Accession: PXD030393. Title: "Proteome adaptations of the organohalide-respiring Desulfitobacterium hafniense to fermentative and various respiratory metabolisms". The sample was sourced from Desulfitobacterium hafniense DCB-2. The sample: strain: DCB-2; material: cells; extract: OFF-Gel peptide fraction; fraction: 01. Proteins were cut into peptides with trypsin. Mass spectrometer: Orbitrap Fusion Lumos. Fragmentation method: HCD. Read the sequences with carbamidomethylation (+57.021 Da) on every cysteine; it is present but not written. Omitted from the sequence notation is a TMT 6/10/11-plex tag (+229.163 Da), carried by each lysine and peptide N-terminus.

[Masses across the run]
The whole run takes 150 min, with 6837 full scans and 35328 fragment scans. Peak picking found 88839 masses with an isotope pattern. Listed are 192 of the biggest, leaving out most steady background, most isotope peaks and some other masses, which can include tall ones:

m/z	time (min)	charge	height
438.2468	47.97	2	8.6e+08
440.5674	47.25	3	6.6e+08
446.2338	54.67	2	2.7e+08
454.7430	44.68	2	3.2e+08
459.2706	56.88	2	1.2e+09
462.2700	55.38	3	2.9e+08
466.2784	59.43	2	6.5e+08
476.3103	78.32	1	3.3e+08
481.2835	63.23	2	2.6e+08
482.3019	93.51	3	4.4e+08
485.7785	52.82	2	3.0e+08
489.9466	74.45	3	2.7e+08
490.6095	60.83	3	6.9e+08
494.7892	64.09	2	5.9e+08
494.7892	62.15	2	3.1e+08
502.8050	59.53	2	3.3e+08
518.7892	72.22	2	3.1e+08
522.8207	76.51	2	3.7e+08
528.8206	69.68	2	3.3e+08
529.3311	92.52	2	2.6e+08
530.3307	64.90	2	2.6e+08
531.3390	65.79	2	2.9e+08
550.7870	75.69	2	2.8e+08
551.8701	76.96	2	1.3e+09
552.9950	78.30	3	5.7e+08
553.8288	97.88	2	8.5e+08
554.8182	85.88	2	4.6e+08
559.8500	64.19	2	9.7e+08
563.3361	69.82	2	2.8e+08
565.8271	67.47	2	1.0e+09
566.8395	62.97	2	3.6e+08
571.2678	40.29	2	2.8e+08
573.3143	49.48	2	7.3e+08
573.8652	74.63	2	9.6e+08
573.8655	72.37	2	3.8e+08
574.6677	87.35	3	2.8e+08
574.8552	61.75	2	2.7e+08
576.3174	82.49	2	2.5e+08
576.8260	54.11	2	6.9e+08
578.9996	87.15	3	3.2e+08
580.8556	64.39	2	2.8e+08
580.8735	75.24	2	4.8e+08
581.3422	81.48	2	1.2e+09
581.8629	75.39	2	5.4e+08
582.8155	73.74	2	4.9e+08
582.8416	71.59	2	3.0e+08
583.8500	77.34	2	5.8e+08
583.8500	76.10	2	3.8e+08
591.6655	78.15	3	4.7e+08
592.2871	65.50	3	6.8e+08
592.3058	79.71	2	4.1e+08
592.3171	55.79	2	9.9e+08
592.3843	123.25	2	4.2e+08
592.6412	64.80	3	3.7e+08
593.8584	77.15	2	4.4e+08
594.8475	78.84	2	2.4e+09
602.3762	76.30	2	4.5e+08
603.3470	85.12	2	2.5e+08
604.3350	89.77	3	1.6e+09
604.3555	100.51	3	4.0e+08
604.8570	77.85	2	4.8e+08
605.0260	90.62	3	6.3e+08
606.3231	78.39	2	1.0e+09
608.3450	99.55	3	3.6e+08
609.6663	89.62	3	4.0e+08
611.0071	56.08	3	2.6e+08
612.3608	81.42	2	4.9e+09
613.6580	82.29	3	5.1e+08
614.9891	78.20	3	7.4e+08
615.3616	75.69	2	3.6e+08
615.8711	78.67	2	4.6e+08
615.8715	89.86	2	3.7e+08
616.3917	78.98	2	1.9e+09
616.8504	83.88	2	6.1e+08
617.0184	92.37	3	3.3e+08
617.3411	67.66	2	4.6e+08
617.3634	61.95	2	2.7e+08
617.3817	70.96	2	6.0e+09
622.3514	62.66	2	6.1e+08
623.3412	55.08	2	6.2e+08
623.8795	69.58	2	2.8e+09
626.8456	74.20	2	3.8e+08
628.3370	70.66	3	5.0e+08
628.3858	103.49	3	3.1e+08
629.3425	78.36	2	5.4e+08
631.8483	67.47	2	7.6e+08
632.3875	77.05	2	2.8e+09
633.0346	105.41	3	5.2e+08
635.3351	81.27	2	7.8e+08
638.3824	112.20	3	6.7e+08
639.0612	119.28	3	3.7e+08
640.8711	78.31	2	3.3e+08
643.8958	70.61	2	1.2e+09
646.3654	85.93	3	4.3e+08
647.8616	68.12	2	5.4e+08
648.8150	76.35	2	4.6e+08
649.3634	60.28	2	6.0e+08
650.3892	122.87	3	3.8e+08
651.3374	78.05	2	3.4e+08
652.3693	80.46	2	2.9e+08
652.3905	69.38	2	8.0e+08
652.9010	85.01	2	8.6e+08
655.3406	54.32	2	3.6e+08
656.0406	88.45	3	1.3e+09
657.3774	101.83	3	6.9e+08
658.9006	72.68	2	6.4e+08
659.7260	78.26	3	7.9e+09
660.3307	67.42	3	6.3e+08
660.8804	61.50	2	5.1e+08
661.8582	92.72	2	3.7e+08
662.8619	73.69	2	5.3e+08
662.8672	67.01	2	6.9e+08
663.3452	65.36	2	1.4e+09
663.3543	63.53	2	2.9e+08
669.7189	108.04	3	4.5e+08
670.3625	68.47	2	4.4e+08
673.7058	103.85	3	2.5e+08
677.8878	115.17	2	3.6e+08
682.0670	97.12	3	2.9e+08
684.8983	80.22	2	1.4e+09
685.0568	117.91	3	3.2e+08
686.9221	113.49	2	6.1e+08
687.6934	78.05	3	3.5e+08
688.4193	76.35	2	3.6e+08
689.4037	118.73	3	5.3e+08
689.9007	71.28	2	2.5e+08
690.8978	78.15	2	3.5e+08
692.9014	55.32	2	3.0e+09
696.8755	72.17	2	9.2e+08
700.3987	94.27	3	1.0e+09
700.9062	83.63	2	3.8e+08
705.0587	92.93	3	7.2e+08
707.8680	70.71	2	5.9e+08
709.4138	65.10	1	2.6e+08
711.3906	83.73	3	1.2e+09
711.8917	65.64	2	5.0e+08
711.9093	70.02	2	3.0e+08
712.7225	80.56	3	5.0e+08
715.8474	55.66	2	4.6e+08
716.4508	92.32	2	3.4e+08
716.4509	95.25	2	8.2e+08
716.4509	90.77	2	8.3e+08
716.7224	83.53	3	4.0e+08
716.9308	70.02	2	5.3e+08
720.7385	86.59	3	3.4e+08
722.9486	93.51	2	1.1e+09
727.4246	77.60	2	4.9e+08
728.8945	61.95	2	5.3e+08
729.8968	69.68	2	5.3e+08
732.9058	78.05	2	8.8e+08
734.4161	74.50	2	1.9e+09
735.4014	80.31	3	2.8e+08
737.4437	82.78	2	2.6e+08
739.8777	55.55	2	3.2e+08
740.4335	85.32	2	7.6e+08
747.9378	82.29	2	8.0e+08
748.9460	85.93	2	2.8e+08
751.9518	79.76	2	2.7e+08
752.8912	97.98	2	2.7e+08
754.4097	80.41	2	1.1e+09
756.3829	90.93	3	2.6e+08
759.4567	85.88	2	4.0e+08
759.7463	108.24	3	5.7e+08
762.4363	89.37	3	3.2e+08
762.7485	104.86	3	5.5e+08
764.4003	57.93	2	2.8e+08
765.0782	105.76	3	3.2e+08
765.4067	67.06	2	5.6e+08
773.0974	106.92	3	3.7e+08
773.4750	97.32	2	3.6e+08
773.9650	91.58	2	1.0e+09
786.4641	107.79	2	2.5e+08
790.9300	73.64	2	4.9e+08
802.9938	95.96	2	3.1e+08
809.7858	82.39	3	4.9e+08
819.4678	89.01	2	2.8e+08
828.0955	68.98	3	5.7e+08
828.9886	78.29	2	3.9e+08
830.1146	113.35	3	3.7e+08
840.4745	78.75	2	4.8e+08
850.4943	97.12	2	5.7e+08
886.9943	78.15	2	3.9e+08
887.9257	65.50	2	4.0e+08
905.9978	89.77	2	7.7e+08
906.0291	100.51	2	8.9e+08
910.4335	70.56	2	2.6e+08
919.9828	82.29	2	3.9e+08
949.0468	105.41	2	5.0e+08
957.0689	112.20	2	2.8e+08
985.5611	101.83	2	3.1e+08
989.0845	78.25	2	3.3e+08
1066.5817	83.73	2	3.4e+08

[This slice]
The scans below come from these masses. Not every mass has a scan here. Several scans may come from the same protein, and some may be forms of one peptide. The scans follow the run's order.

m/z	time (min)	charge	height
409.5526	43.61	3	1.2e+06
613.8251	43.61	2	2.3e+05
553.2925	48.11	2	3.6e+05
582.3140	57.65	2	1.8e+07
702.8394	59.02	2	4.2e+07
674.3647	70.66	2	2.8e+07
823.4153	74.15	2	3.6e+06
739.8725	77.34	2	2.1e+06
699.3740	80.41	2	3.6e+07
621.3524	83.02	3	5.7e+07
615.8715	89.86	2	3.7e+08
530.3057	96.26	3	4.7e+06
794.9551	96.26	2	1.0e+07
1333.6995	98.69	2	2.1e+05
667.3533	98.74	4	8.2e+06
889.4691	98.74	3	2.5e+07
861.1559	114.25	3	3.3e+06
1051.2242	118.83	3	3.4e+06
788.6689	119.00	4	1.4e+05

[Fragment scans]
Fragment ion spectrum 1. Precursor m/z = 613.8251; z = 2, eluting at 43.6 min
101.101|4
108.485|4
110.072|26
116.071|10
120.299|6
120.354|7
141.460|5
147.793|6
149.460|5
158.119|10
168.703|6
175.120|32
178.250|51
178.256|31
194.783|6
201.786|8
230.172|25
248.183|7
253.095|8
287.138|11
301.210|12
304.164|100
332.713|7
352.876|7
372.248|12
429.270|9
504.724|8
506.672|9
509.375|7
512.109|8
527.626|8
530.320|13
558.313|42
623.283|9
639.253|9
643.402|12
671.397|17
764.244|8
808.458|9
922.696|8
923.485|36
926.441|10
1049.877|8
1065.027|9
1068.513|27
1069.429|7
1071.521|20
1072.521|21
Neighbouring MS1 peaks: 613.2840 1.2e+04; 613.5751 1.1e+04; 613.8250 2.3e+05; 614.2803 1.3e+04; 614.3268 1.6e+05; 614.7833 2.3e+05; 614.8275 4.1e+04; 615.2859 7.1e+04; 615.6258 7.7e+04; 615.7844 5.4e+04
Match: AAGELHDER [0.99]
Source protein: Peptidase U62 modulator of DNA gyrase (Dhaf_4088, B8FT81)
Peak labels: {"y2": 304.164, "b4": 558.313, "b7": 923.485, "y1": 175.120, "immonium H": 110.072, "intact tag": 230.172, "b5": 671.397, "a4": 530.320, "b1": 301.210, "a5": 643.402, "b2": 372.248, "y2-NH3": 287.138, "y8": 926.441, "b3": 429.270, "b6": 808.458, "int. HD": 253.095}

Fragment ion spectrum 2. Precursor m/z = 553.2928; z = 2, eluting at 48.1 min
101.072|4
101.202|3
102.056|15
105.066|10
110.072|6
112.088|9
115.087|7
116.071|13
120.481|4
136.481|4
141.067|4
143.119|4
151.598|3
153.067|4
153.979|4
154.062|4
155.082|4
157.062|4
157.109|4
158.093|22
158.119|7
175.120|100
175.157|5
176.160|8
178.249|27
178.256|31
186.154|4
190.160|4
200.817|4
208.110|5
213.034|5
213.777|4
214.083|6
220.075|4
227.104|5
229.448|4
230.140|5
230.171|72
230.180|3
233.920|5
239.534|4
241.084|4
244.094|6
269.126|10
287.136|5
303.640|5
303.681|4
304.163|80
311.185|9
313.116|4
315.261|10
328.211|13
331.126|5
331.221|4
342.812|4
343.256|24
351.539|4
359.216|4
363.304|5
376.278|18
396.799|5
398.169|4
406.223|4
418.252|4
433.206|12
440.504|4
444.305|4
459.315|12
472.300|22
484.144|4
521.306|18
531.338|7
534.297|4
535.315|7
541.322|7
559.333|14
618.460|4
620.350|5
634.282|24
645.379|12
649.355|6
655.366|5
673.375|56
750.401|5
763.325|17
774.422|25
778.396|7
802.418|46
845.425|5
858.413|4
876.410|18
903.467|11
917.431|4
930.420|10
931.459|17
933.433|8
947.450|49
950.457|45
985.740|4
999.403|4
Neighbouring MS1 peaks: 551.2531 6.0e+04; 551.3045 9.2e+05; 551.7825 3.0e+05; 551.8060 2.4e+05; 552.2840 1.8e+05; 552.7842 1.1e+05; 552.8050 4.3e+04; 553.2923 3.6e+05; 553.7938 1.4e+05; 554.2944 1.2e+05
Match: unassigned

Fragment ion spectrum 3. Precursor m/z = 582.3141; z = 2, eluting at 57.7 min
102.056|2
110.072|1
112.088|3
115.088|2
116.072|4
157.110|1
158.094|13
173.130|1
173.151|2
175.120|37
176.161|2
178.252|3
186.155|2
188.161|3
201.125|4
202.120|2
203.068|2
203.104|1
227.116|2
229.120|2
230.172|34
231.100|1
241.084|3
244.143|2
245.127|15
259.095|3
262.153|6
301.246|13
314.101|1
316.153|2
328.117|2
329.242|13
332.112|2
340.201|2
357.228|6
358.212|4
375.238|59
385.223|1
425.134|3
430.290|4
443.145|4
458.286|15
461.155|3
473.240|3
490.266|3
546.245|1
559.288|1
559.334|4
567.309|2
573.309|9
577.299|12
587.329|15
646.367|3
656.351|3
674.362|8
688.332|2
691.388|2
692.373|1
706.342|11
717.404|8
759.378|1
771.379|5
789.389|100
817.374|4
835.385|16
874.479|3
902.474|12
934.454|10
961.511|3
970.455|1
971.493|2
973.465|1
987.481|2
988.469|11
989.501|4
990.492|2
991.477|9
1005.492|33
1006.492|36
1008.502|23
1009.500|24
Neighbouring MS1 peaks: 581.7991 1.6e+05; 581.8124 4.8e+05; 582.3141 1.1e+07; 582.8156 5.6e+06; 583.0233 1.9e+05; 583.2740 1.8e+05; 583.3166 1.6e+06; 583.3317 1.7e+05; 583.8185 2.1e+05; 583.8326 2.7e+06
Match: VEESDLSR [0.99]
Source protein: Chemotaxis protein CheW (Dhaf_4154, B8FTS0)
Peak labels: {"b5": 789.389, "y3": 375.238, "y1": 175.120, "intact tag": 230.172, "y7": 835.385, "b3": 587.329, "b2": 458.286, "y2-NH3": 245.127, "y1-NH3": 158.094, "b1": 329.242, "a1": 301.246, "b6": 902.474, "y5": 577.299, "y6": 706.342, "p-H2O 2+": 573.309, "b4": 674.362, "y2": 262.153, "y3-H2O": 357.228, "b5-H2O": 771.379, "y3-NH3": 358.212, "a3": 559.334, "int. LS": 201.125, "b7": 989.501, "a2": 430.290, "y7-H2O": 817.374, "b4-H2O": 656.351, "immonium R-NH3": 112.088, "a6": 874.479, "int. EE": 259.095, "a4": 646.367, "a7": 961.511, "y4-NH3": 473.240, "int. EESD": 461.155, "int. EE-H2O": 241.084, "y4": 490.266, "b7-H2O": 971.493, "int. ESD": 332.112, "int. SDL": 316.153, "int. SD": 203.068, "y6-H2O": 688.332, "int. DL": 229.120, "immonium E": 102.056, "y2-H2O": 244.143, "int. ESD-H2O": 314.101, "int. EE-CO": 231.100, "y5-H2O": 559.288, "int. LS-CO": 173.130, "y1-H2O": 157.110}

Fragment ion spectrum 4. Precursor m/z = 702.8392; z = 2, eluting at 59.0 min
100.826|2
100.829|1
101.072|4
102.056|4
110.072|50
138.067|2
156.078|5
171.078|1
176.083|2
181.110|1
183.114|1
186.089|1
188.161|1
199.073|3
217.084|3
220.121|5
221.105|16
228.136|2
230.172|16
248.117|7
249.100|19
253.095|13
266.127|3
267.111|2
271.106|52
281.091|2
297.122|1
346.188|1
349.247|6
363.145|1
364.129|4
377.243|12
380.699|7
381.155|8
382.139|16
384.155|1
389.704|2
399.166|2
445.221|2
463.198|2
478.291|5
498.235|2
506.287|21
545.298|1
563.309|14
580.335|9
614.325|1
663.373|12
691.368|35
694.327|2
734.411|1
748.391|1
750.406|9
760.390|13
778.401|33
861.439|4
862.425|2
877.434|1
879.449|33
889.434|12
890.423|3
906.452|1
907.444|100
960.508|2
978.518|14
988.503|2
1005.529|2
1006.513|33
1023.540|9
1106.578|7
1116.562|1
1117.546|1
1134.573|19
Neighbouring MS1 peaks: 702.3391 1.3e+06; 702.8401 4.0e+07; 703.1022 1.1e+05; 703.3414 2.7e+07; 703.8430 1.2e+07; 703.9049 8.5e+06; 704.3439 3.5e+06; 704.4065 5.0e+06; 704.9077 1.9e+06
Match: FEGQSEVQHD [0.99]
Source protein: Oligopeptide/dipeptide ABC transporter, ATPase subunit (Dhaf_3018, B8FZY0)
Peak labels: {"b6": 907.444, "y2": 271.106, "immonium H": 110.072, "b4": 691.368, "a6": 879.449, "b5": 778.401, "b7": 1006.513, "b2": 506.287, "b8": 1134.573, "intact tag": 230.172, "y3-NH3": 382.139, "b3": 563.309, "a7": 978.518, "b5-H2O": 760.390, "y2-H2O": 253.095, "a4": 663.373, "b1": 377.243, "b6-H2O": 889.434, "a5": 750.406, "y3-H2O": 381.155, "a8": 1106.578, "a1": 349.247, "a2": 478.291, "immonium Q": 101.072, "immonium E": 102.056, "int. SE": 217.084, "b6-NH3": 890.423, "int. SE-H2O": 199.073, "int. QH": 266.127, "p-NH3 2+": 694.327, "y3": 399.166, "y4": 498.235, "int. VQ": 228.136, "b7-H2O": 988.503, "b8-H2O": 1116.562, "int. GQ": 186.089, "b3-H2O": 545.298, "b8-NH3": 1117.546}

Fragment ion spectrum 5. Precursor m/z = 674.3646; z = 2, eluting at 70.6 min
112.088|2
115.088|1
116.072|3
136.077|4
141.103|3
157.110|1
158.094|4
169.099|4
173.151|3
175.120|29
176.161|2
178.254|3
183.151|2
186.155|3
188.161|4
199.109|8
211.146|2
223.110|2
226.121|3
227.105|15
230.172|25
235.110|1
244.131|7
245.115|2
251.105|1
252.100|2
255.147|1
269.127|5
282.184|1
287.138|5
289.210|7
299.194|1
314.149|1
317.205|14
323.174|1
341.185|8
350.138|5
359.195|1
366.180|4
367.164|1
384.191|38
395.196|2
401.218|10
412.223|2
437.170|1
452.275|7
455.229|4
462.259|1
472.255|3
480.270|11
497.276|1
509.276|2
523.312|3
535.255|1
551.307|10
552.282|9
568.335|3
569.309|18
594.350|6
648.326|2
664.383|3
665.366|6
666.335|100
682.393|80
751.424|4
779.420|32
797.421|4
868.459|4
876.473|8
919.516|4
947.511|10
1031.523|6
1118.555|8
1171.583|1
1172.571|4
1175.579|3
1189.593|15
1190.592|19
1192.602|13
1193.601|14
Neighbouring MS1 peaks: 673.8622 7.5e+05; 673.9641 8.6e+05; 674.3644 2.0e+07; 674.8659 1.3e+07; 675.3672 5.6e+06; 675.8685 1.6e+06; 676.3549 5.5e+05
Match: SYADLPAPER [0.99]
Source protein: LUD domain-containing protein (Dhaf_3261, B8G1M7)
Peak labels: {"b4": 666.335, "y6": 682.393, "y3-NH3": 384.191, "b5": 779.420, "y1": 175.120, "intact tag": 230.172, "y5": 569.309, "int. PE": 227.105, "b1": 317.205, "b2": 480.270, "b3": 551.307, "y3": 401.218, "b7": 947.511, "y5-NH3": 552.282, "int. PE-CO": 199.109, "b6": 876.473, "a2": 452.275, "a1": 289.210, "y9": 1031.523, "p-H2O 2+": 665.366, "y2-NH3": 287.138, "int. YAD": 350.138, "y8": 868.459, "immonium Y": 136.077, "y1-NH3": 158.094, "y4-NH3": 455.229, "a5": 751.424, "int. PA": 169.099, "y7": 797.421, "a7": 919.516, "y4": 472.255, "a3": 523.312, "y6-H2O": 664.383, "int. PA-CO": 141.103, "b4-H2O": 648.326, "int. LP": 211.146, "immonium R-NH3": 112.088, "int. LP-CO": 183.151, "int. PAPE": 395.196, "b2-H2O": 462.259, "int. YA": 235.110, "int. LPA": 282.184, "y1-H2O": 157.110}

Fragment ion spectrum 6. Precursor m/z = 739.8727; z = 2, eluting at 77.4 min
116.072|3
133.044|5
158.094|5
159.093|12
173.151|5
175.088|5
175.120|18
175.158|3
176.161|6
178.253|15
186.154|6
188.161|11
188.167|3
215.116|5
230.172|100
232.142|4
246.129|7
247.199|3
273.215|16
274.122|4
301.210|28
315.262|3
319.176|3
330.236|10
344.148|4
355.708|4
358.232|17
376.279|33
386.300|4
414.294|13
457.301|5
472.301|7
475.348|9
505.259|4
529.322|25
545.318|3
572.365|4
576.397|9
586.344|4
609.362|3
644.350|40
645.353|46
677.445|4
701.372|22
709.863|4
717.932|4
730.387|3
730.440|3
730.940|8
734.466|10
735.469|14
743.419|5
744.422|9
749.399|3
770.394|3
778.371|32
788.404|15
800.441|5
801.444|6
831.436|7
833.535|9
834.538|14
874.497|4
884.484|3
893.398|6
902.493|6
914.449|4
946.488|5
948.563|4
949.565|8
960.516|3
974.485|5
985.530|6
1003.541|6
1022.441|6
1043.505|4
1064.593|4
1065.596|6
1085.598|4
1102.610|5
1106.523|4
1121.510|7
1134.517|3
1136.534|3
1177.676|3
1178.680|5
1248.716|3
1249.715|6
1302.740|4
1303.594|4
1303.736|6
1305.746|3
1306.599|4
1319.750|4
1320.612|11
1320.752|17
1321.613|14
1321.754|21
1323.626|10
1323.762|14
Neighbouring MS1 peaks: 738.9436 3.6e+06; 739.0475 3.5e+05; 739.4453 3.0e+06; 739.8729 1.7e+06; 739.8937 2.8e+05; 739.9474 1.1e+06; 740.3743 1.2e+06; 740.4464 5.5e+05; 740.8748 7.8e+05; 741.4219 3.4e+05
Match: QVEDSWCIGR [0.99]
Source protein: Peptidase U62 modulator of DNA gyrase (Dhaf_4088, B8FT81)
Peak labels: {"intact tag": 230.172, "y6": 778.371, "b4": 701.372, "y1": 175.120, "b1": 358.232, "b5": 788.404, "immonium W": 159.093, "a1": 330.236, "y9": 1121.510, "y8": 1022.441, "y7": 893.398, "b6": 974.485, "immonium C(cam)": 133.044, "a6": 946.488, "y1-NH3": 158.094, "b2": 457.301, "y2-NH3": 215.116, "y4": 505.259, "a7": 1106.523, "y2": 232.142, "b3": 586.344, "b7": 1134.517, "b5-H2O": 770.394}
Probable second peptide in the scan: ALDDVGTTVK (2+, m/z 738.94): y1 376.279, b2 414.294, y2 475.348, b3 529.322, y3 576.397, b4 644.350, y4 677.445, y5 734.466, b5 743.419, b6 800.441, y6 833.535, y7 948.563

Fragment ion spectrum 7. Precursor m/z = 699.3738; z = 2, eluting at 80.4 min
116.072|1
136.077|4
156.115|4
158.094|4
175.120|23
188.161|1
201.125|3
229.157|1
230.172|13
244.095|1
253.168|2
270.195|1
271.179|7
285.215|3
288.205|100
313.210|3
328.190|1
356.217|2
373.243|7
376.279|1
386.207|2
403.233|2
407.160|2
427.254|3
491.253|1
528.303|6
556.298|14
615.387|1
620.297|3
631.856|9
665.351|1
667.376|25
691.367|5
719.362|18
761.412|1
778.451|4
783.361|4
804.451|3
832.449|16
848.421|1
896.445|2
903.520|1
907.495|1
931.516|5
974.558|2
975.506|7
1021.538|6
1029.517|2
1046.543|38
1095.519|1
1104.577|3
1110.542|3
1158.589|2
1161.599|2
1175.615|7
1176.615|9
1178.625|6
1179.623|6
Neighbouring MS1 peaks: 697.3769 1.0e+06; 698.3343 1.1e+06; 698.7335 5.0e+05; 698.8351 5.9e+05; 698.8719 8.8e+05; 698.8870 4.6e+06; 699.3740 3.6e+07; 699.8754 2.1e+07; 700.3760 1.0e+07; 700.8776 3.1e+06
Match: M[+15.9949]NEYLVDIR [0.99]
Source protein: Oligopeptide/dipeptide ABC transporter, ATPase subunit (Dhaf_3018, B8FZY0)
Peak labels: {"y2": 288.205, "b7-CH4SO": 1046.543, "p-CH4SO 2+": 667.376, "y1": 175.120, "b4-CH4SO": 719.362, "b5-CH4SO": 832.449, "b3-CH4SO": 556.298, "intact tag": 230.172, "y2-NH3": 271.179, "y8": 1021.538, "b6-CH4SO": 931.516, "y1-NH3": 158.094, "immonium Y": 136.077, "y6": 778.451, "b4": 783.361, "b2-CH4SO": 427.254, "b3": 620.297, "b7": 1110.542, "b5": 896.445, "int. NEY": 407.160, "y3-NH3": 386.207, "y3": 403.233, "int. NE": 244.095, "y5": 615.387, "y7": 907.495, "y2-H2O": 270.195, "b2": 491.253, "int. LVD": 328.190}

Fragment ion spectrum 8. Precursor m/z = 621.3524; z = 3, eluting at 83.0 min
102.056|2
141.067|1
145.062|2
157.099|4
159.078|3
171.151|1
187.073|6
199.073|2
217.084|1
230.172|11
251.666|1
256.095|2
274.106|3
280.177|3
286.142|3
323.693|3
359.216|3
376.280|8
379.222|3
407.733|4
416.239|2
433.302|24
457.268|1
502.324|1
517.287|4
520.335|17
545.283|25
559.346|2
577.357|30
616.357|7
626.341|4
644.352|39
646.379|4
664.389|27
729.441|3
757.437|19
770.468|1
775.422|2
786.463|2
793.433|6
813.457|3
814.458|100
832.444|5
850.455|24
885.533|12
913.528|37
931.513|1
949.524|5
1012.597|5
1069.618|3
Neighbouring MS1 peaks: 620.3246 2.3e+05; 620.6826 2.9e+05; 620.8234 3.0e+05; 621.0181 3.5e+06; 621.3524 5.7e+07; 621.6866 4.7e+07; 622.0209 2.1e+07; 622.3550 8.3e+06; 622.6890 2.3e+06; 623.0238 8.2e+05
Match: EGEVLGVVGESGSGK [0.99]
Source protein: Oligopeptide/dipeptide ABC transporter, ATPase subunit (Dhaf_3018, B8FZY0)
Peak labels: {"b6": 814.458, "b4": 644.352, "b7": 913.528, "y4": 577.357, "y5": 664.389, "b3": 545.283, "y7": 850.455, "y2": 433.302, "b5": 757.437, "y3": 520.335, "a7": 885.533, "intact tag": 230.172, "y1": 376.280, "a4": 616.357, "y6": 793.433, "int. GE": 187.073, "y7-H2O": 832.444, "y8": 949.524, "b8": 1012.597, "a3": 517.287, "int. GV": 157.099, "b4-H2O": 626.341, "y5-H2O": 646.379, "b1": 359.216, "y5-H2O 2+": 323.693, "int. GE-CO": 159.078, "int. GES": 274.106, "a5": 729.441, "y4-H2O 2+": 280.177, "b9": 1069.618, "int. GEV": 286.142, "y4-H2O": 559.346, "y6-H2O": 775.422, "int. SG": 145.062, "int. ES-H2O": 199.073, "int. GES-H2O": 256.095, "immonium E": 102.056, "b2": 416.239, "a6": 786.463, "y3-H2O": 502.324, "y8-H2O": 931.513, "y3-H2O 2+": 251.666, "int. ES": 217.084}

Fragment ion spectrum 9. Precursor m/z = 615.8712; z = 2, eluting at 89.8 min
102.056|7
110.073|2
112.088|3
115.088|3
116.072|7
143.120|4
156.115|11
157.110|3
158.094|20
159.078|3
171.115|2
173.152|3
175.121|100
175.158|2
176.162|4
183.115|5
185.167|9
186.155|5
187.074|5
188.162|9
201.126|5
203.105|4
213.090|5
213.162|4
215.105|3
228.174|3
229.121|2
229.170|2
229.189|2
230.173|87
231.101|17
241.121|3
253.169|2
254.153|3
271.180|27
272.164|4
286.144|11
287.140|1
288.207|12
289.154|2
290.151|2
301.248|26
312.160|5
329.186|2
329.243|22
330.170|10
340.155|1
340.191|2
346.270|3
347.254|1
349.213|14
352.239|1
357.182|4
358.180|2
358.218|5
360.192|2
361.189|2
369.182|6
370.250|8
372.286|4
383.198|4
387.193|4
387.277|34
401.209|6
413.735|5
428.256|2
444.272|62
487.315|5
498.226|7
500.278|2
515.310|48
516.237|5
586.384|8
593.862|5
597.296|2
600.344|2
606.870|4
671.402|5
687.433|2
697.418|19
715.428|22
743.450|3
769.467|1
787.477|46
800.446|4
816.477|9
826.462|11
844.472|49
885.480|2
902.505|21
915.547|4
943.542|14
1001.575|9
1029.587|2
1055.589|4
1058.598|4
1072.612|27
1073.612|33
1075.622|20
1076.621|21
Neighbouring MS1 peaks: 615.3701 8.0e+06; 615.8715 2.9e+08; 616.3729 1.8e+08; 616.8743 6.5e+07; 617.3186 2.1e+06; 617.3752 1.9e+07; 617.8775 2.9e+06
Match: VDAVTEVLR [0.99]
Source protein: Chemotaxis protein CheW (Dhaf_4154, B8FTS0)
Peak labels: {"y1": 175.121, "intact tag": 230.173, "b2": 444.272, "b6": 844.472, "b3": 515.310, "y7": 787.477, "y3": 387.277, "y2-NH3": 271.180, "a1": 301.248, "b5": 715.428, "b1": 329.243, "y8": 902.505, "y1-NH3": 158.094, "b5-H2O": 697.418, "int. TE": 231.101, "b7": 943.542, "y2": 288.207, "int. DAV": 286.144, "b6-H2O": 826.462, "int. VTE": 330.170, "a6": 816.477, "int. VL-CO": 185.167, "y3-NH3": 370.250, "immonium E": 102.056, "int. AVTE": 401.209, "int. VT-H2O": 183.115, "int. VTE-H2O": 312.160, "int. DA": 187.074, "a3": 487.315, "int. TE-H2O": 213.090, "int. VT": 201.126, "int. VL": 213.162, "int. DAVT": 387.193, "int. TE-CO": 203.105, "int. AV-CO": 143.120, "p-H2O 2+": 606.870, "int. AVT": 272.164, "a7": 915.547, "int. AVT-H2O": 254.153, "int. DA-CO": 159.078, "y1-H2O": 157.110, "immonium R-NH3": 112.088, "y8-NH3": 885.480, "int. AV": 171.115, "a5": 687.433, "y5-NH3": 600.344, "int. EV": 229.121, "y7-H2O": 769.467}

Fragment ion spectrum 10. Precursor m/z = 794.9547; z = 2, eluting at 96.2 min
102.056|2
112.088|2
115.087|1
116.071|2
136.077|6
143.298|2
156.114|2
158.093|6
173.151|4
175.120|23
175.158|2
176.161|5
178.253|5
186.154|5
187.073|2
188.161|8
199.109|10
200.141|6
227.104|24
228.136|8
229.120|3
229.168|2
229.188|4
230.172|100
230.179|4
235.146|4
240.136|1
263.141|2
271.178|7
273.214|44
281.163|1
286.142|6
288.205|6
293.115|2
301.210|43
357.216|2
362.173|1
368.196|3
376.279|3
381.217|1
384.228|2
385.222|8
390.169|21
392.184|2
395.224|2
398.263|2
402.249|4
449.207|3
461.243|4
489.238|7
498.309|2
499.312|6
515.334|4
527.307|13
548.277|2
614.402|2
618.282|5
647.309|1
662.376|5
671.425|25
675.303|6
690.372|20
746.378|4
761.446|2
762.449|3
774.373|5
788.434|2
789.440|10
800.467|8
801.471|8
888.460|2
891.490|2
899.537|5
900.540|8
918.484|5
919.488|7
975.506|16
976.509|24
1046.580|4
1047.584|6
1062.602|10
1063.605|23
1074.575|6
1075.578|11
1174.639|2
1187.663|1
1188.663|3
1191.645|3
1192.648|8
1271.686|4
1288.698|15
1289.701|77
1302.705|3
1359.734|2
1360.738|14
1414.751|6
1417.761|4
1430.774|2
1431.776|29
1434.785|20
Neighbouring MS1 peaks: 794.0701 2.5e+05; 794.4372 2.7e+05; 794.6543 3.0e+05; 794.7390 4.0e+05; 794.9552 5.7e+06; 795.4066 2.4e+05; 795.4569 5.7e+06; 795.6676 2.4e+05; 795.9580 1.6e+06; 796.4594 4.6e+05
Match: APEYVEGVINLR [0.99]
Source protein: Chemotaxis protein CheW (Dhaf_4154, B8FTS0)
Peak labels: {"intact tag": 230.172, "a1": 273.214, "b1": 301.210, "y6": 671.425, "y1": 175.120, "int. PEY": 390.169, "b4": 690.372, "b7": 975.506, "y11": 1288.698, "b3": 527.307, "b5": 789.440, "y9": 1062.602, "y3-NH3": 385.222, "y7": 800.467, "int. PEYV": 489.238, "y2-NH3": 271.178, "immonium Y": 136.077, "int. VEG": 286.142, "b8": 1074.575, "y2": 288.205, "int. PEYVEG": 675.303, "y1-NH3": 158.093, "a3": 499.312, "y8": 899.537, "b6": 918.484, "a4": 662.376, "int. PEYVE": 618.282, "a8": 1046.580, "y4": 515.334, "y3": 402.249, "y10": 1191.645, "int. YVEG": 449.207, "a5": 761.446, "y4-NH3": 498.309, "b2": 398.263, "immonium E": 102.056, "immonium R-NH3": 112.088, "int. GVIN": 384.228, "y5": 614.402, "int. EYV": 392.184, "b9": 1187.663}

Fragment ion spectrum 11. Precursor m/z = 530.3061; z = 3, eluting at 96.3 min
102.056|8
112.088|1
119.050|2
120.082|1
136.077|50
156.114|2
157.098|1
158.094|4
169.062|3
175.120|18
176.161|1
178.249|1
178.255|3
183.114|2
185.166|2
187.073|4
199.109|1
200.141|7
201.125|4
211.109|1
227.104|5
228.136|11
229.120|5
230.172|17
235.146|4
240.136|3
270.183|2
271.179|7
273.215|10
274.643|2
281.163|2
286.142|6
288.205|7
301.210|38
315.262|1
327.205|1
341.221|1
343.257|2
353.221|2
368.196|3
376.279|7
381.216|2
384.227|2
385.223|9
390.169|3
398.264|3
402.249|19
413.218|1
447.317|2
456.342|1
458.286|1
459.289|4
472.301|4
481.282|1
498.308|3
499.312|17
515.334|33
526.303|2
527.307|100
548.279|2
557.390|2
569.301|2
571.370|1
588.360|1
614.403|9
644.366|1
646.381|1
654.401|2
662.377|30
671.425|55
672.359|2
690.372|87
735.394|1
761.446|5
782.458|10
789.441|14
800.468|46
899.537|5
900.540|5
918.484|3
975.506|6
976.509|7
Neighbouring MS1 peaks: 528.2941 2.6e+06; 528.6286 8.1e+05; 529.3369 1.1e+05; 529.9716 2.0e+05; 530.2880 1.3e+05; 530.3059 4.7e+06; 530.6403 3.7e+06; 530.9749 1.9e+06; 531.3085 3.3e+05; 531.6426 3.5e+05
Same neutral mass as scan 10, in a different charge state and at about the same time. Recurring here: that scan's y1, y2, y3, y4, y5, y6, y7 and y8.
Match: APEYVEGVINLR [0.99]
Source protein: Chemotaxis protein CheW (Dhaf_4154, B8FTS0)
Peak labels: {"b3": 527.307, "b4": 690.372, "y6": 671.425, "immonium Y": 136.077, "y7": 800.468, "b1": 301.210, "y4": 515.334, "a4": 662.377, "y3": 402.249, "y1": 175.120, "a3": 499.312, "intact tag": 230.172, "b5": 789.441, "int. IN": 228.136, "a1": 273.215, "y7-H2O": 782.458, "y3-NH3": 385.223, "y5": 614.403, "immonium E": 102.056, "y2-NH3": 271.179, "y2": 288.205, "b7 isotope": 976.509, "int. IN-CO": 200.141, "b7": 975.506, "int. VEG": 286.142, "y8 isotope": 900.540, "a5": 761.446, "y8": 899.537, "int. PE": 227.104, "int. VE": 229.120, "int. EG": 187.073, "int. VE-CO": 201.125, "y1-NH3": 158.094, "y4-NH3": 498.308, "int. EG-H2O": 169.062, "b6": 918.484, "int. PEY": 390.169, "b2": 398.264, "int. GVI": 270.183, "b4-H2O": 672.359, "y6-NH3": 654.401, "int. GVIN": 384.227, "int. PE-CO": 199.109, "int. VE-H2O": 211.109, "int. INL": 341.221, "immonium R-NH3": 112.088, "int. GV": 157.098, "int. VIN": 327.205}

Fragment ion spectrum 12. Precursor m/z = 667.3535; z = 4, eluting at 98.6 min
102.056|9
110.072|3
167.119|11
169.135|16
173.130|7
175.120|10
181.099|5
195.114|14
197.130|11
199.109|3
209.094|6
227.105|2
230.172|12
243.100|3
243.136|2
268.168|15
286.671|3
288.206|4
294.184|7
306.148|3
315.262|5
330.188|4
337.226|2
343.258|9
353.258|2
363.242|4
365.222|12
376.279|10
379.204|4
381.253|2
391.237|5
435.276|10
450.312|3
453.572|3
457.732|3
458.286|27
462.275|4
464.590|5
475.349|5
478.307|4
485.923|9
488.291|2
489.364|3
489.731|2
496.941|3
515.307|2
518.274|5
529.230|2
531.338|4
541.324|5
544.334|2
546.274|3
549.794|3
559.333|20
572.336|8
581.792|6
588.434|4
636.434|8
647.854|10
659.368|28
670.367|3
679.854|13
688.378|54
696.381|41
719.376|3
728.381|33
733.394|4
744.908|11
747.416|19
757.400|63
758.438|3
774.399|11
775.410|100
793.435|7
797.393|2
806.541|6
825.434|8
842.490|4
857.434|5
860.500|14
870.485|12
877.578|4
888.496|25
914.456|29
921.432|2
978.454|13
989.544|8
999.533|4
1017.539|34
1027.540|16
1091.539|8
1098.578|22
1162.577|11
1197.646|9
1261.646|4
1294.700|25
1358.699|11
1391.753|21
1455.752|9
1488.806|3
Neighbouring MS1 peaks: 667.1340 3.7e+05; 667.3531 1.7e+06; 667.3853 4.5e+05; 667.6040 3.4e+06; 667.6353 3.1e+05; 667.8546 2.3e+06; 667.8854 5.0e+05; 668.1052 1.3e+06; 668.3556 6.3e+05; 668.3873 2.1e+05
Match: LDTESIEPPPPVALGM[+15.9949]DSHFIR [0.99]
Source protein: Chemotaxis protein CheW (Dhaf_4154, B8FTS0)
Peak labels: {"b5": 775.410, "b5-H2O": 757.400, "b4": 688.378, "y13-CH4SO 2+": 696.381, "b7": 1017.539, "y13 2+": 728.381, "y8-CH4SO": 914.456, "y5": 659.368, "b2": 458.286, "b6": 888.496, "y12-CH4SO": 1294.700, "y10-CH4SO": 1098.578, "y13-CH4SO": 1391.753, "b3": 559.333, "a5": 747.416, "int. PV-CO": 169.135, "y9-CH4SO": 1027.540, "int. PVA": 268.168, "int. PP": 195.114, "a6": 860.500, "y12 2+": 679.854, "y8": 978.454, "int. PPVA": 365.222, "intact tag": 230.172, "b6-H2O": 870.485, "int. PP-CO": 167.119, "y12": 1358.699, "y6": 774.399, "int. PV": 197.130, "y10": 1162.577, "y1": 175.120, "y12-CH4SO 2+": 647.854, "y3": 435.276, "immonium E": 102.056, "b1": 343.258, "y13 3+": 485.923, "y13": 1455.752, "y11-CH4SO": 1197.646, "y4": 572.336, "a7": 989.544, "y9": 1091.539, "y15 2+": 825.434, "int. PPV": 294.184, "y15-CH4SO 2+": 793.435, "y10 2+": 581.792, "int. EP-H2O": 209.094, "y7-CH4SO": 857.434, "y14 3+": 518.274, "int. PPPV": 391.237, "a1": 315.262, "b3-H2O": 541.324, "a3": 531.338, "int. PPVAL": 478.307, "int. PPPVA": 462.275, "y2": 288.206, "y5 2+": 330.188, "b7-H2O": 999.533, "y11": 1261.646, "y10-CH4SO 2+": 549.794, "y14-CH4SO": 1488.806, "y4 2+": 286.671, "immonium H": 110.072, "int. EP-CO": 199.109, "b4-H2O": 670.367, "y9 2+": 546.274, "y12 3+": 453.572, "y13-H2O 2+": 719.376, "y8-CH4SO 2+": 457.732, "y8 2+": 489.731, "int. PVAL": 381.253, "int. EP": 227.105, "y7": 921.432, "int. PPPPV": 488.291, "int. IE": 243.136}

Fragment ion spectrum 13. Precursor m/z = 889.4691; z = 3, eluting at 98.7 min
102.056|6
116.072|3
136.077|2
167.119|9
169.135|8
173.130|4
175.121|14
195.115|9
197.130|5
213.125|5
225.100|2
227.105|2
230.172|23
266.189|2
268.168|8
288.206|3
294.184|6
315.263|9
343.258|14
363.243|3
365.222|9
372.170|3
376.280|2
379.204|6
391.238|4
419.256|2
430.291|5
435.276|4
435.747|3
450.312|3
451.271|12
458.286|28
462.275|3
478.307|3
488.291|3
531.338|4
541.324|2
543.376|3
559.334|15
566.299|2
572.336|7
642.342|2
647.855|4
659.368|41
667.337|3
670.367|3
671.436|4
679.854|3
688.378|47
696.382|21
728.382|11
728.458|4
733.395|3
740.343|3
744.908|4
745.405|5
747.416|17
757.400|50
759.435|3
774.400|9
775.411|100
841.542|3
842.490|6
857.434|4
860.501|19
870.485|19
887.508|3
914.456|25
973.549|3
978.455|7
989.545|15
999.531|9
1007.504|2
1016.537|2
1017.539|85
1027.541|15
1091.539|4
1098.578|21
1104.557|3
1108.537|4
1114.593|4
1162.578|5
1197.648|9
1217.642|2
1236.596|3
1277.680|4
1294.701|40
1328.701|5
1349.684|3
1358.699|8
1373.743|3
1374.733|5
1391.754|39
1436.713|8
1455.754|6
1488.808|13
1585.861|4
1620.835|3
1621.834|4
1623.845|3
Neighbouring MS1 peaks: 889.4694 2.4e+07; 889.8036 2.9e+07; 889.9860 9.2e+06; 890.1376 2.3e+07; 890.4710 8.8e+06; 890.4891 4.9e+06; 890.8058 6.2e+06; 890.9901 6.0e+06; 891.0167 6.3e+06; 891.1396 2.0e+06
The same neutral mass as scan 12, at another charge and at about the same time. Shared peaks include that scan's y6, y8, y9, y10, y12, y12 2+, y13 and y13 2+.
Match: LDTESIEPPPPVALGM[+15.9949]DSHFIR [0.99]
Source protein: Chemotaxis protein CheW (Dhaf_4154, B8FTS0)
Peak labels: {"b5": 775.411, "b7": 1017.539, "b5-H2O": 757.400, "b4": 688.378, "y5": 659.368, "y12-CH4SO": 1294.701, "y13-CH4SO": 1391.754, "b2": 458.286, "y8-CH4SO": 914.456, "intact tag": 230.172, "y10-CH4SO": 1098.578, "y13-CH4SO 2+": 696.382, "b6-H2O": 870.485, "a5": 747.416, "y9-CH4SO": 1027.541, "b3": 559.334, "a7": 989.545, "b1": 343.258, "y1": 175.121, "y14-CH4SO": 1488.808, "y13 2+": 728.382, "int. PP": 195.115, "int. PPVA": 365.222, "y6": 774.400, "a1": 315.263, "y11-CH4SO": 1197.648, "b7-H2O": 999.531, "int. PP-CO": 167.119, "y12": 1358.699, "int. PV-CO": 169.135, "int. PVA": 268.168, "y8": 978.455, "y4": 572.336, "int. PPV": 294.184, "y13": 1455.754, "immonium E": 102.056, "y10": 1162.578, "a2": 430.291, "int. PV": 197.130, "int. PPPV": 391.238, "y3": 435.276, "b8": 1114.593, "y9": 1091.539, "y15-CH4SO": 1585.861, "a3": 531.338, "y7-CH4SO": 857.434, "y12-CH4SO 2+": 647.855, "y2": 288.206, "int. SHF": 372.170, "int. PPPPV": 488.291, "int. PPPVA": 462.275, "int. PPVAL": 478.307, "b4-H2O": 670.367, "y12 2+": 679.854, "b3-H2O": 541.324, "int. EP": 227.105, "int. SH": 225.100, "y5-NH3": 642.342}

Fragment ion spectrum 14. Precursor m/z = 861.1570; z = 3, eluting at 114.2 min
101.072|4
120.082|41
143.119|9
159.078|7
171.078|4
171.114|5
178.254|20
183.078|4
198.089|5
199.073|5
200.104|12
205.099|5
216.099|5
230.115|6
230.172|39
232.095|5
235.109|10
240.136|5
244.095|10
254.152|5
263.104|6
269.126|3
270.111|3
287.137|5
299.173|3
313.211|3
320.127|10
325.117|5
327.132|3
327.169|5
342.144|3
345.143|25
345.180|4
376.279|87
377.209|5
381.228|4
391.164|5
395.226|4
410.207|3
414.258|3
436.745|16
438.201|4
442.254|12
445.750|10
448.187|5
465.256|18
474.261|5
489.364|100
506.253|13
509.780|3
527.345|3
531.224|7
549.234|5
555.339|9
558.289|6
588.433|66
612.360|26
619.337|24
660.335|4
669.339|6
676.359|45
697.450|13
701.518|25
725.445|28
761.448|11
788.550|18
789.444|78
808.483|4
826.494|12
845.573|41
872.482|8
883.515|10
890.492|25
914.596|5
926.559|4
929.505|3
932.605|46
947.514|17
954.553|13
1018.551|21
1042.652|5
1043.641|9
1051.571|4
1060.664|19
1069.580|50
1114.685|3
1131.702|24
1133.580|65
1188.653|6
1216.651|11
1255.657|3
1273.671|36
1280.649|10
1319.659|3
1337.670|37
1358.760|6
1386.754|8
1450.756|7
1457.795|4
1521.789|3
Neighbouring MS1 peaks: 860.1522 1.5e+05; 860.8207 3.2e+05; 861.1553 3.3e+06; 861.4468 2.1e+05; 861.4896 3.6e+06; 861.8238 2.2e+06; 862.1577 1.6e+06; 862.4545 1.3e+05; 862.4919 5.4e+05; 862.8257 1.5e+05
Match: M[+15.9949]ELGITGADFGIAQSGSLVLK [0.99]
Source protein: LUD domain-containing protein (Dhaf_3261, B8G1M7)
Peak labels: {"y2": 489.364, "y1": 376.279, "b5": 789.444, "y3": 588.433, "b9": 1133.580, "b9-CH4SO": 1069.580, "y7": 932.605, "b4": 676.359, "immonium F": 120.082, "y6": 845.573, "intact tag": 230.172, "b11": 1337.670, "b11-CH4SO": 1273.671, "b5-CH4SO": 725.445, "b4-CH4SO": 612.360, "int. TGAD": 345.143, "y4": 701.518, "b6": 890.492, "b3": 619.337, "y9": 1131.702, "b8": 1018.551, "y8": 1060.664, "y5": 788.550, "b7": 947.514, "b2": 506.253, "b8-CH4SO": 954.553, "b2-CH4SO": 442.254, "b6-CH4SO": 826.494, "int. AQ": 200.104, "b10-CH4SO": 1216.651, "a5": 761.448, "b10": 1280.649, "b7-CH4SO": 883.515, "int. DF-CO": 235.109, "int. DFG": 320.127, "int. GAD": 244.095, "y8-NH3": 1043.641, "int. LG-CO": 143.119, "b3-CH4SO": 555.339, "b12-CH4SO": 1386.754, "b6-H2O": 872.482, "int. TG": 159.078, "b12": 1450.756, "int. DF": 263.104, "int. TGA": 230.115, "int. QS-H2O": 198.089, "int. QS": 216.099, "b1": 377.209, "y8-H2O": 1042.652, "y7-H2O": 914.596, "int. SGS": 232.095, "int. LG": 171.114, "int. AQS": 287.137, "int. GADF": 391.164, "int. FG": 205.099, "immonium Q": 101.072, "b13-CH4SO": 1457.795, "int. SGSL": 345.180, "b11-H2O": 1319.659, "y9-NH3": 1114.685, "b13": 1521.789, "b7-H2O": 929.505, "int. AQS-H2O": 269.126}

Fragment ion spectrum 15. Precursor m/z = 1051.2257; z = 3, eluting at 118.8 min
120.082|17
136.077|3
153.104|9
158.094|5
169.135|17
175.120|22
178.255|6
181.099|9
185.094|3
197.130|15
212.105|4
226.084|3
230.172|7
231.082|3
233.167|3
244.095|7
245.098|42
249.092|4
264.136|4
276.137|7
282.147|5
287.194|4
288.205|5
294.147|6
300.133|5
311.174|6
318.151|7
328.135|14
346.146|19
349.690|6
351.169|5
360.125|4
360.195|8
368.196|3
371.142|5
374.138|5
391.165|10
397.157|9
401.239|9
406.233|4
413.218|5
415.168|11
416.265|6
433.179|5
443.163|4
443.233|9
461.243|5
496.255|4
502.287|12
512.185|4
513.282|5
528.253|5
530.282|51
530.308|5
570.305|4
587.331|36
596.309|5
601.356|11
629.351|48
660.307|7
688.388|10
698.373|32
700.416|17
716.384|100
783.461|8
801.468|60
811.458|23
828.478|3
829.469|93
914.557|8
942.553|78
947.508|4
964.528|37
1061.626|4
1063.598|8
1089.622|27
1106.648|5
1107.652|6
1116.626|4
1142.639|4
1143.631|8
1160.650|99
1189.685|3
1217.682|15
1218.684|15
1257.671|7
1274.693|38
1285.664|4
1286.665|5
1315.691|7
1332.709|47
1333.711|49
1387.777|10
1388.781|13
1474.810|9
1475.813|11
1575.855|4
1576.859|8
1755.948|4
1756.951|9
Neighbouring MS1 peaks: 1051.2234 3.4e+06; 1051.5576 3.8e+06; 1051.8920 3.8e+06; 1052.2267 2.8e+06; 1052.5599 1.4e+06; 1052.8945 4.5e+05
Match: GNEVSIIFQDPM[+15.9949]TSLNPVYTIGNQIR [0.99]
Source protein: Oligopeptide/dipeptide ABC transporter, ATPase subunit (Dhaf_3018, B8FZY0)
Peak labels: {"b5": 716.384, "y10": 1160.650, "b6": 829.469, "b7": 942.553, "y7": 801.468, "b3": 530.282, "b10 isotope": 1333.711, "b4": 629.351, "b10": 1332.709, "int. PM[+15.9949]": 245.098, "y11": 1274.693, "y8": 964.528, "y5": 587.331, "b5-H2O": 698.373, "b8": 1089.622, "b6-H2O": 811.458, "y1": 175.120, "int. PM[+15.9949]T": 346.146, "y6": 700.416, "int. PV-CO": 169.135, "immonium F": 120.082, "int. PV": 197.130, "b9 isotope": 1218.684, "b9": 1217.682, "int. PM[+15.9949]T-H2O": 328.135, "y12 isotope": 1388.781, "a3": 502.287, "a4": 601.356, "y13 isotope": 1475.813, "a5": 688.388, "y12": 1387.777, "int. FQD": 391.165, "b2": 401.239, "y13": 1474.810, "y9": 1063.598, "a7": 914.557, "y10-NH3": 1143.631, "int. PVY": 360.195, "y14 isotope": 1576.859, "int. FQ": 276.137, "int. NE": 244.095, "int. PM[+15.9949]TSLN": 660.307, "y11-NH3": 1257.671, "intact tag": 230.172, "b10-NH3": 1315.691, "int. NPV": 311.174, "y3": 416.265, "y2": 288.205, "int. PVYT": 461.243, "int. IGNQ": 413.218, "int. PM[+15.9949]TS": 433.179, "int. GNQ": 300.133, "y4-NH3": 513.282, "y1-NH3": 158.094, "y4": 530.308, "a8": 1061.626, "y14": 1575.855, "y5-NH3": 570.305, "int. DPM[+15.9949]": 360.125, "int. M[+15.9949]T": 249.092, "y10-H2O": 1142.639, "y16-CH4SO": 1755.948, "y8-NH3": 947.508, "int. NP": 212.105, "b1": 287.194, "int. M[+15.9949]T-H2O": 231.082, "int. NE-H2O": 226.084, "immonium Y": 136.077, "a9": 1189.685}

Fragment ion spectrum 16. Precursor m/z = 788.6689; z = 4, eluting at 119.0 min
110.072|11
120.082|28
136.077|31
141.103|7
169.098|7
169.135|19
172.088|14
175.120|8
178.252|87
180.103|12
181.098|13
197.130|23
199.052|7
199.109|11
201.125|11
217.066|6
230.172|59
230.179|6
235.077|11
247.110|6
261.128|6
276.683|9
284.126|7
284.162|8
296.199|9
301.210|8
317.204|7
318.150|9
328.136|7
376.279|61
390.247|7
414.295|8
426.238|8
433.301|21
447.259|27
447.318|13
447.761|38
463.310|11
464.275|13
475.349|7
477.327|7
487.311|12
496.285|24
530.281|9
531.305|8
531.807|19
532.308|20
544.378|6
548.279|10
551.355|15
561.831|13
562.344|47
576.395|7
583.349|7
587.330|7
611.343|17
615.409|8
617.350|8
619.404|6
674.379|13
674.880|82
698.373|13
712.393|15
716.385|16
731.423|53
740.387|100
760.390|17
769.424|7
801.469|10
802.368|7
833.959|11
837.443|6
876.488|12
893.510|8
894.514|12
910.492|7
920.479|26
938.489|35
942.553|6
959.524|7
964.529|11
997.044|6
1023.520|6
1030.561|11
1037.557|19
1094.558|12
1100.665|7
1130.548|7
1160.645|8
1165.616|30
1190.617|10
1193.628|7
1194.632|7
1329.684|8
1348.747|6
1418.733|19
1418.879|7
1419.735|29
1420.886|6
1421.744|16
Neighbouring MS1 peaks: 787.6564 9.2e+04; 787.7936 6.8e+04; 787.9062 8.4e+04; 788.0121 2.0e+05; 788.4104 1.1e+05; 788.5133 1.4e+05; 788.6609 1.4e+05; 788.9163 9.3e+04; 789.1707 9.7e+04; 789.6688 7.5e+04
The same neutral mass as scan 15, at another charge and at about the same time. The peaks in common include scan 15's b3, b5, b7, y1, y5, y7, y8 and y10.
Match: GNEVSIIFQDPM[+15.9949]TSLNPVYTIGNQIR [0.90]
Source protein: Oligopeptide/dipeptide ABC transporter, ATPase subunit (Dhaf_3018, B8FZY0)
Peak labels: {"intact tag": 230.172, "immonium Y": 136.077, "immonium F": 120.082, "y9 2+": 532.308, "b4-H2O": 611.343, "b5": 716.385, "b5-H2O": 698.373, "y8": 964.529, "y7": 801.469, "b3": 530.281, "y1": 175.120, "y10": 1160.645, "y5": 587.330, "b7": 942.553}

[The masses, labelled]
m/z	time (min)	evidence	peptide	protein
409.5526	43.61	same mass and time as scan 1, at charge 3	AAGELHDER	Peptidase U62 modulator of DNA gyrase (B8FT81)
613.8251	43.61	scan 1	AAGELHDER	Peptidase U62 modulator of DNA gyrase (B8FT81)
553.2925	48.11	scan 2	no label	-
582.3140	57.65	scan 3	VEESDLSR	Chemotaxis protein CheW (B8FTS0)
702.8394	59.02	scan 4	FEGQSEVQHD	Oligopeptide/dipeptide ABC transporter, ATPase subunit (B8FZY0)
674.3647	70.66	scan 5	SYADLPAPER	LUD domain-containing protein (B8G1M7)
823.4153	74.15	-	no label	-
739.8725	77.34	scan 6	QVEDSWCIGR	Peptidase U62 modulator of DNA gyrase (B8FT81)
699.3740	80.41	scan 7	M[+15.9949]NEYLVDIR	Oligopeptide/dipeptide ABC transporter, ATPase subunit (B8FZY0)
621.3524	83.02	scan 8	EGEVLGVVGESGSGK	Oligopeptide/dipeptide ABC transporter, ATPase subunit (B8FZY0)
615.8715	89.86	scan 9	VDAVTEVLR	Chemotaxis protein CheW (B8FTS0)
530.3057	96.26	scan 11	APEYVEGVINLR	Chemotaxis protein CheW (B8FTS0)
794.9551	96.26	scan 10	APEYVEGVINLR	Chemotaxis protein CheW (B8FTS0)
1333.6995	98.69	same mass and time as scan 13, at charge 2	LDTESIEPPPPVALGM[+15.9949]DSHFIR	Chemotaxis protein CheW (B8FTS0)
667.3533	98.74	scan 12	LDTESIEPPPPVALGM[+15.9949]DSHFIR	Chemotaxis protein CheW (B8FTS0)
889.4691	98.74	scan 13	LDTESIEPPPPVALGM[+15.9949]DSHFIR	Chemotaxis protein CheW (B8FTS0)
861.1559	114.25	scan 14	M[+15.9949]ELGITGADFGIAQSGSLVLK	LUD domain-containing protein (B8G1M7)
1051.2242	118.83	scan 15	GNEVSIIFQDPM[+15.9949]TSLNPVYTIGNQIR	Oligopeptide/dipeptide ABC transporter, ATPase subunit (B8FZY0)
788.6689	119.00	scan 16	GNEVSIIFQDPM[+15.9949]TSLNPVYTIGNQIR	Oligopeptide/dipeptide ABC transporter, ATPase subunit (B8FZY0)

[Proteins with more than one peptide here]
- Scans 1 and 6: 2 peptides of Peptidase U62 modulator of DNA gyrase (Dhaf_4088, B8FT81). These scans cover residues 157-166 and 390-398 of its 498 residues.
- Scans 3, 9, 10, 11, 12 and 13: 4 peptides of Chemotaxis protein CheW (Dhaf_4154, B8FTS0). These scans cover residues 38-49, 67-74 and 89-119 of its 147 residues.
- Scans 4, 7, 8, 15 and 16: 4 peptides of Oligopeptide/dipeptide ABC transporter, ATPase subunit (Dhaf_3018, B8FZY0). These scans cover residues 1-9, 34-48, 90-115 and 326-335 of its 335 residues.
- Scans 5 and 14: 2 peptides of LUD domain-containing protein (Dhaf_3261, B8G1M7). These scans cover residues 108-117 and 124-144 of its 222 residues.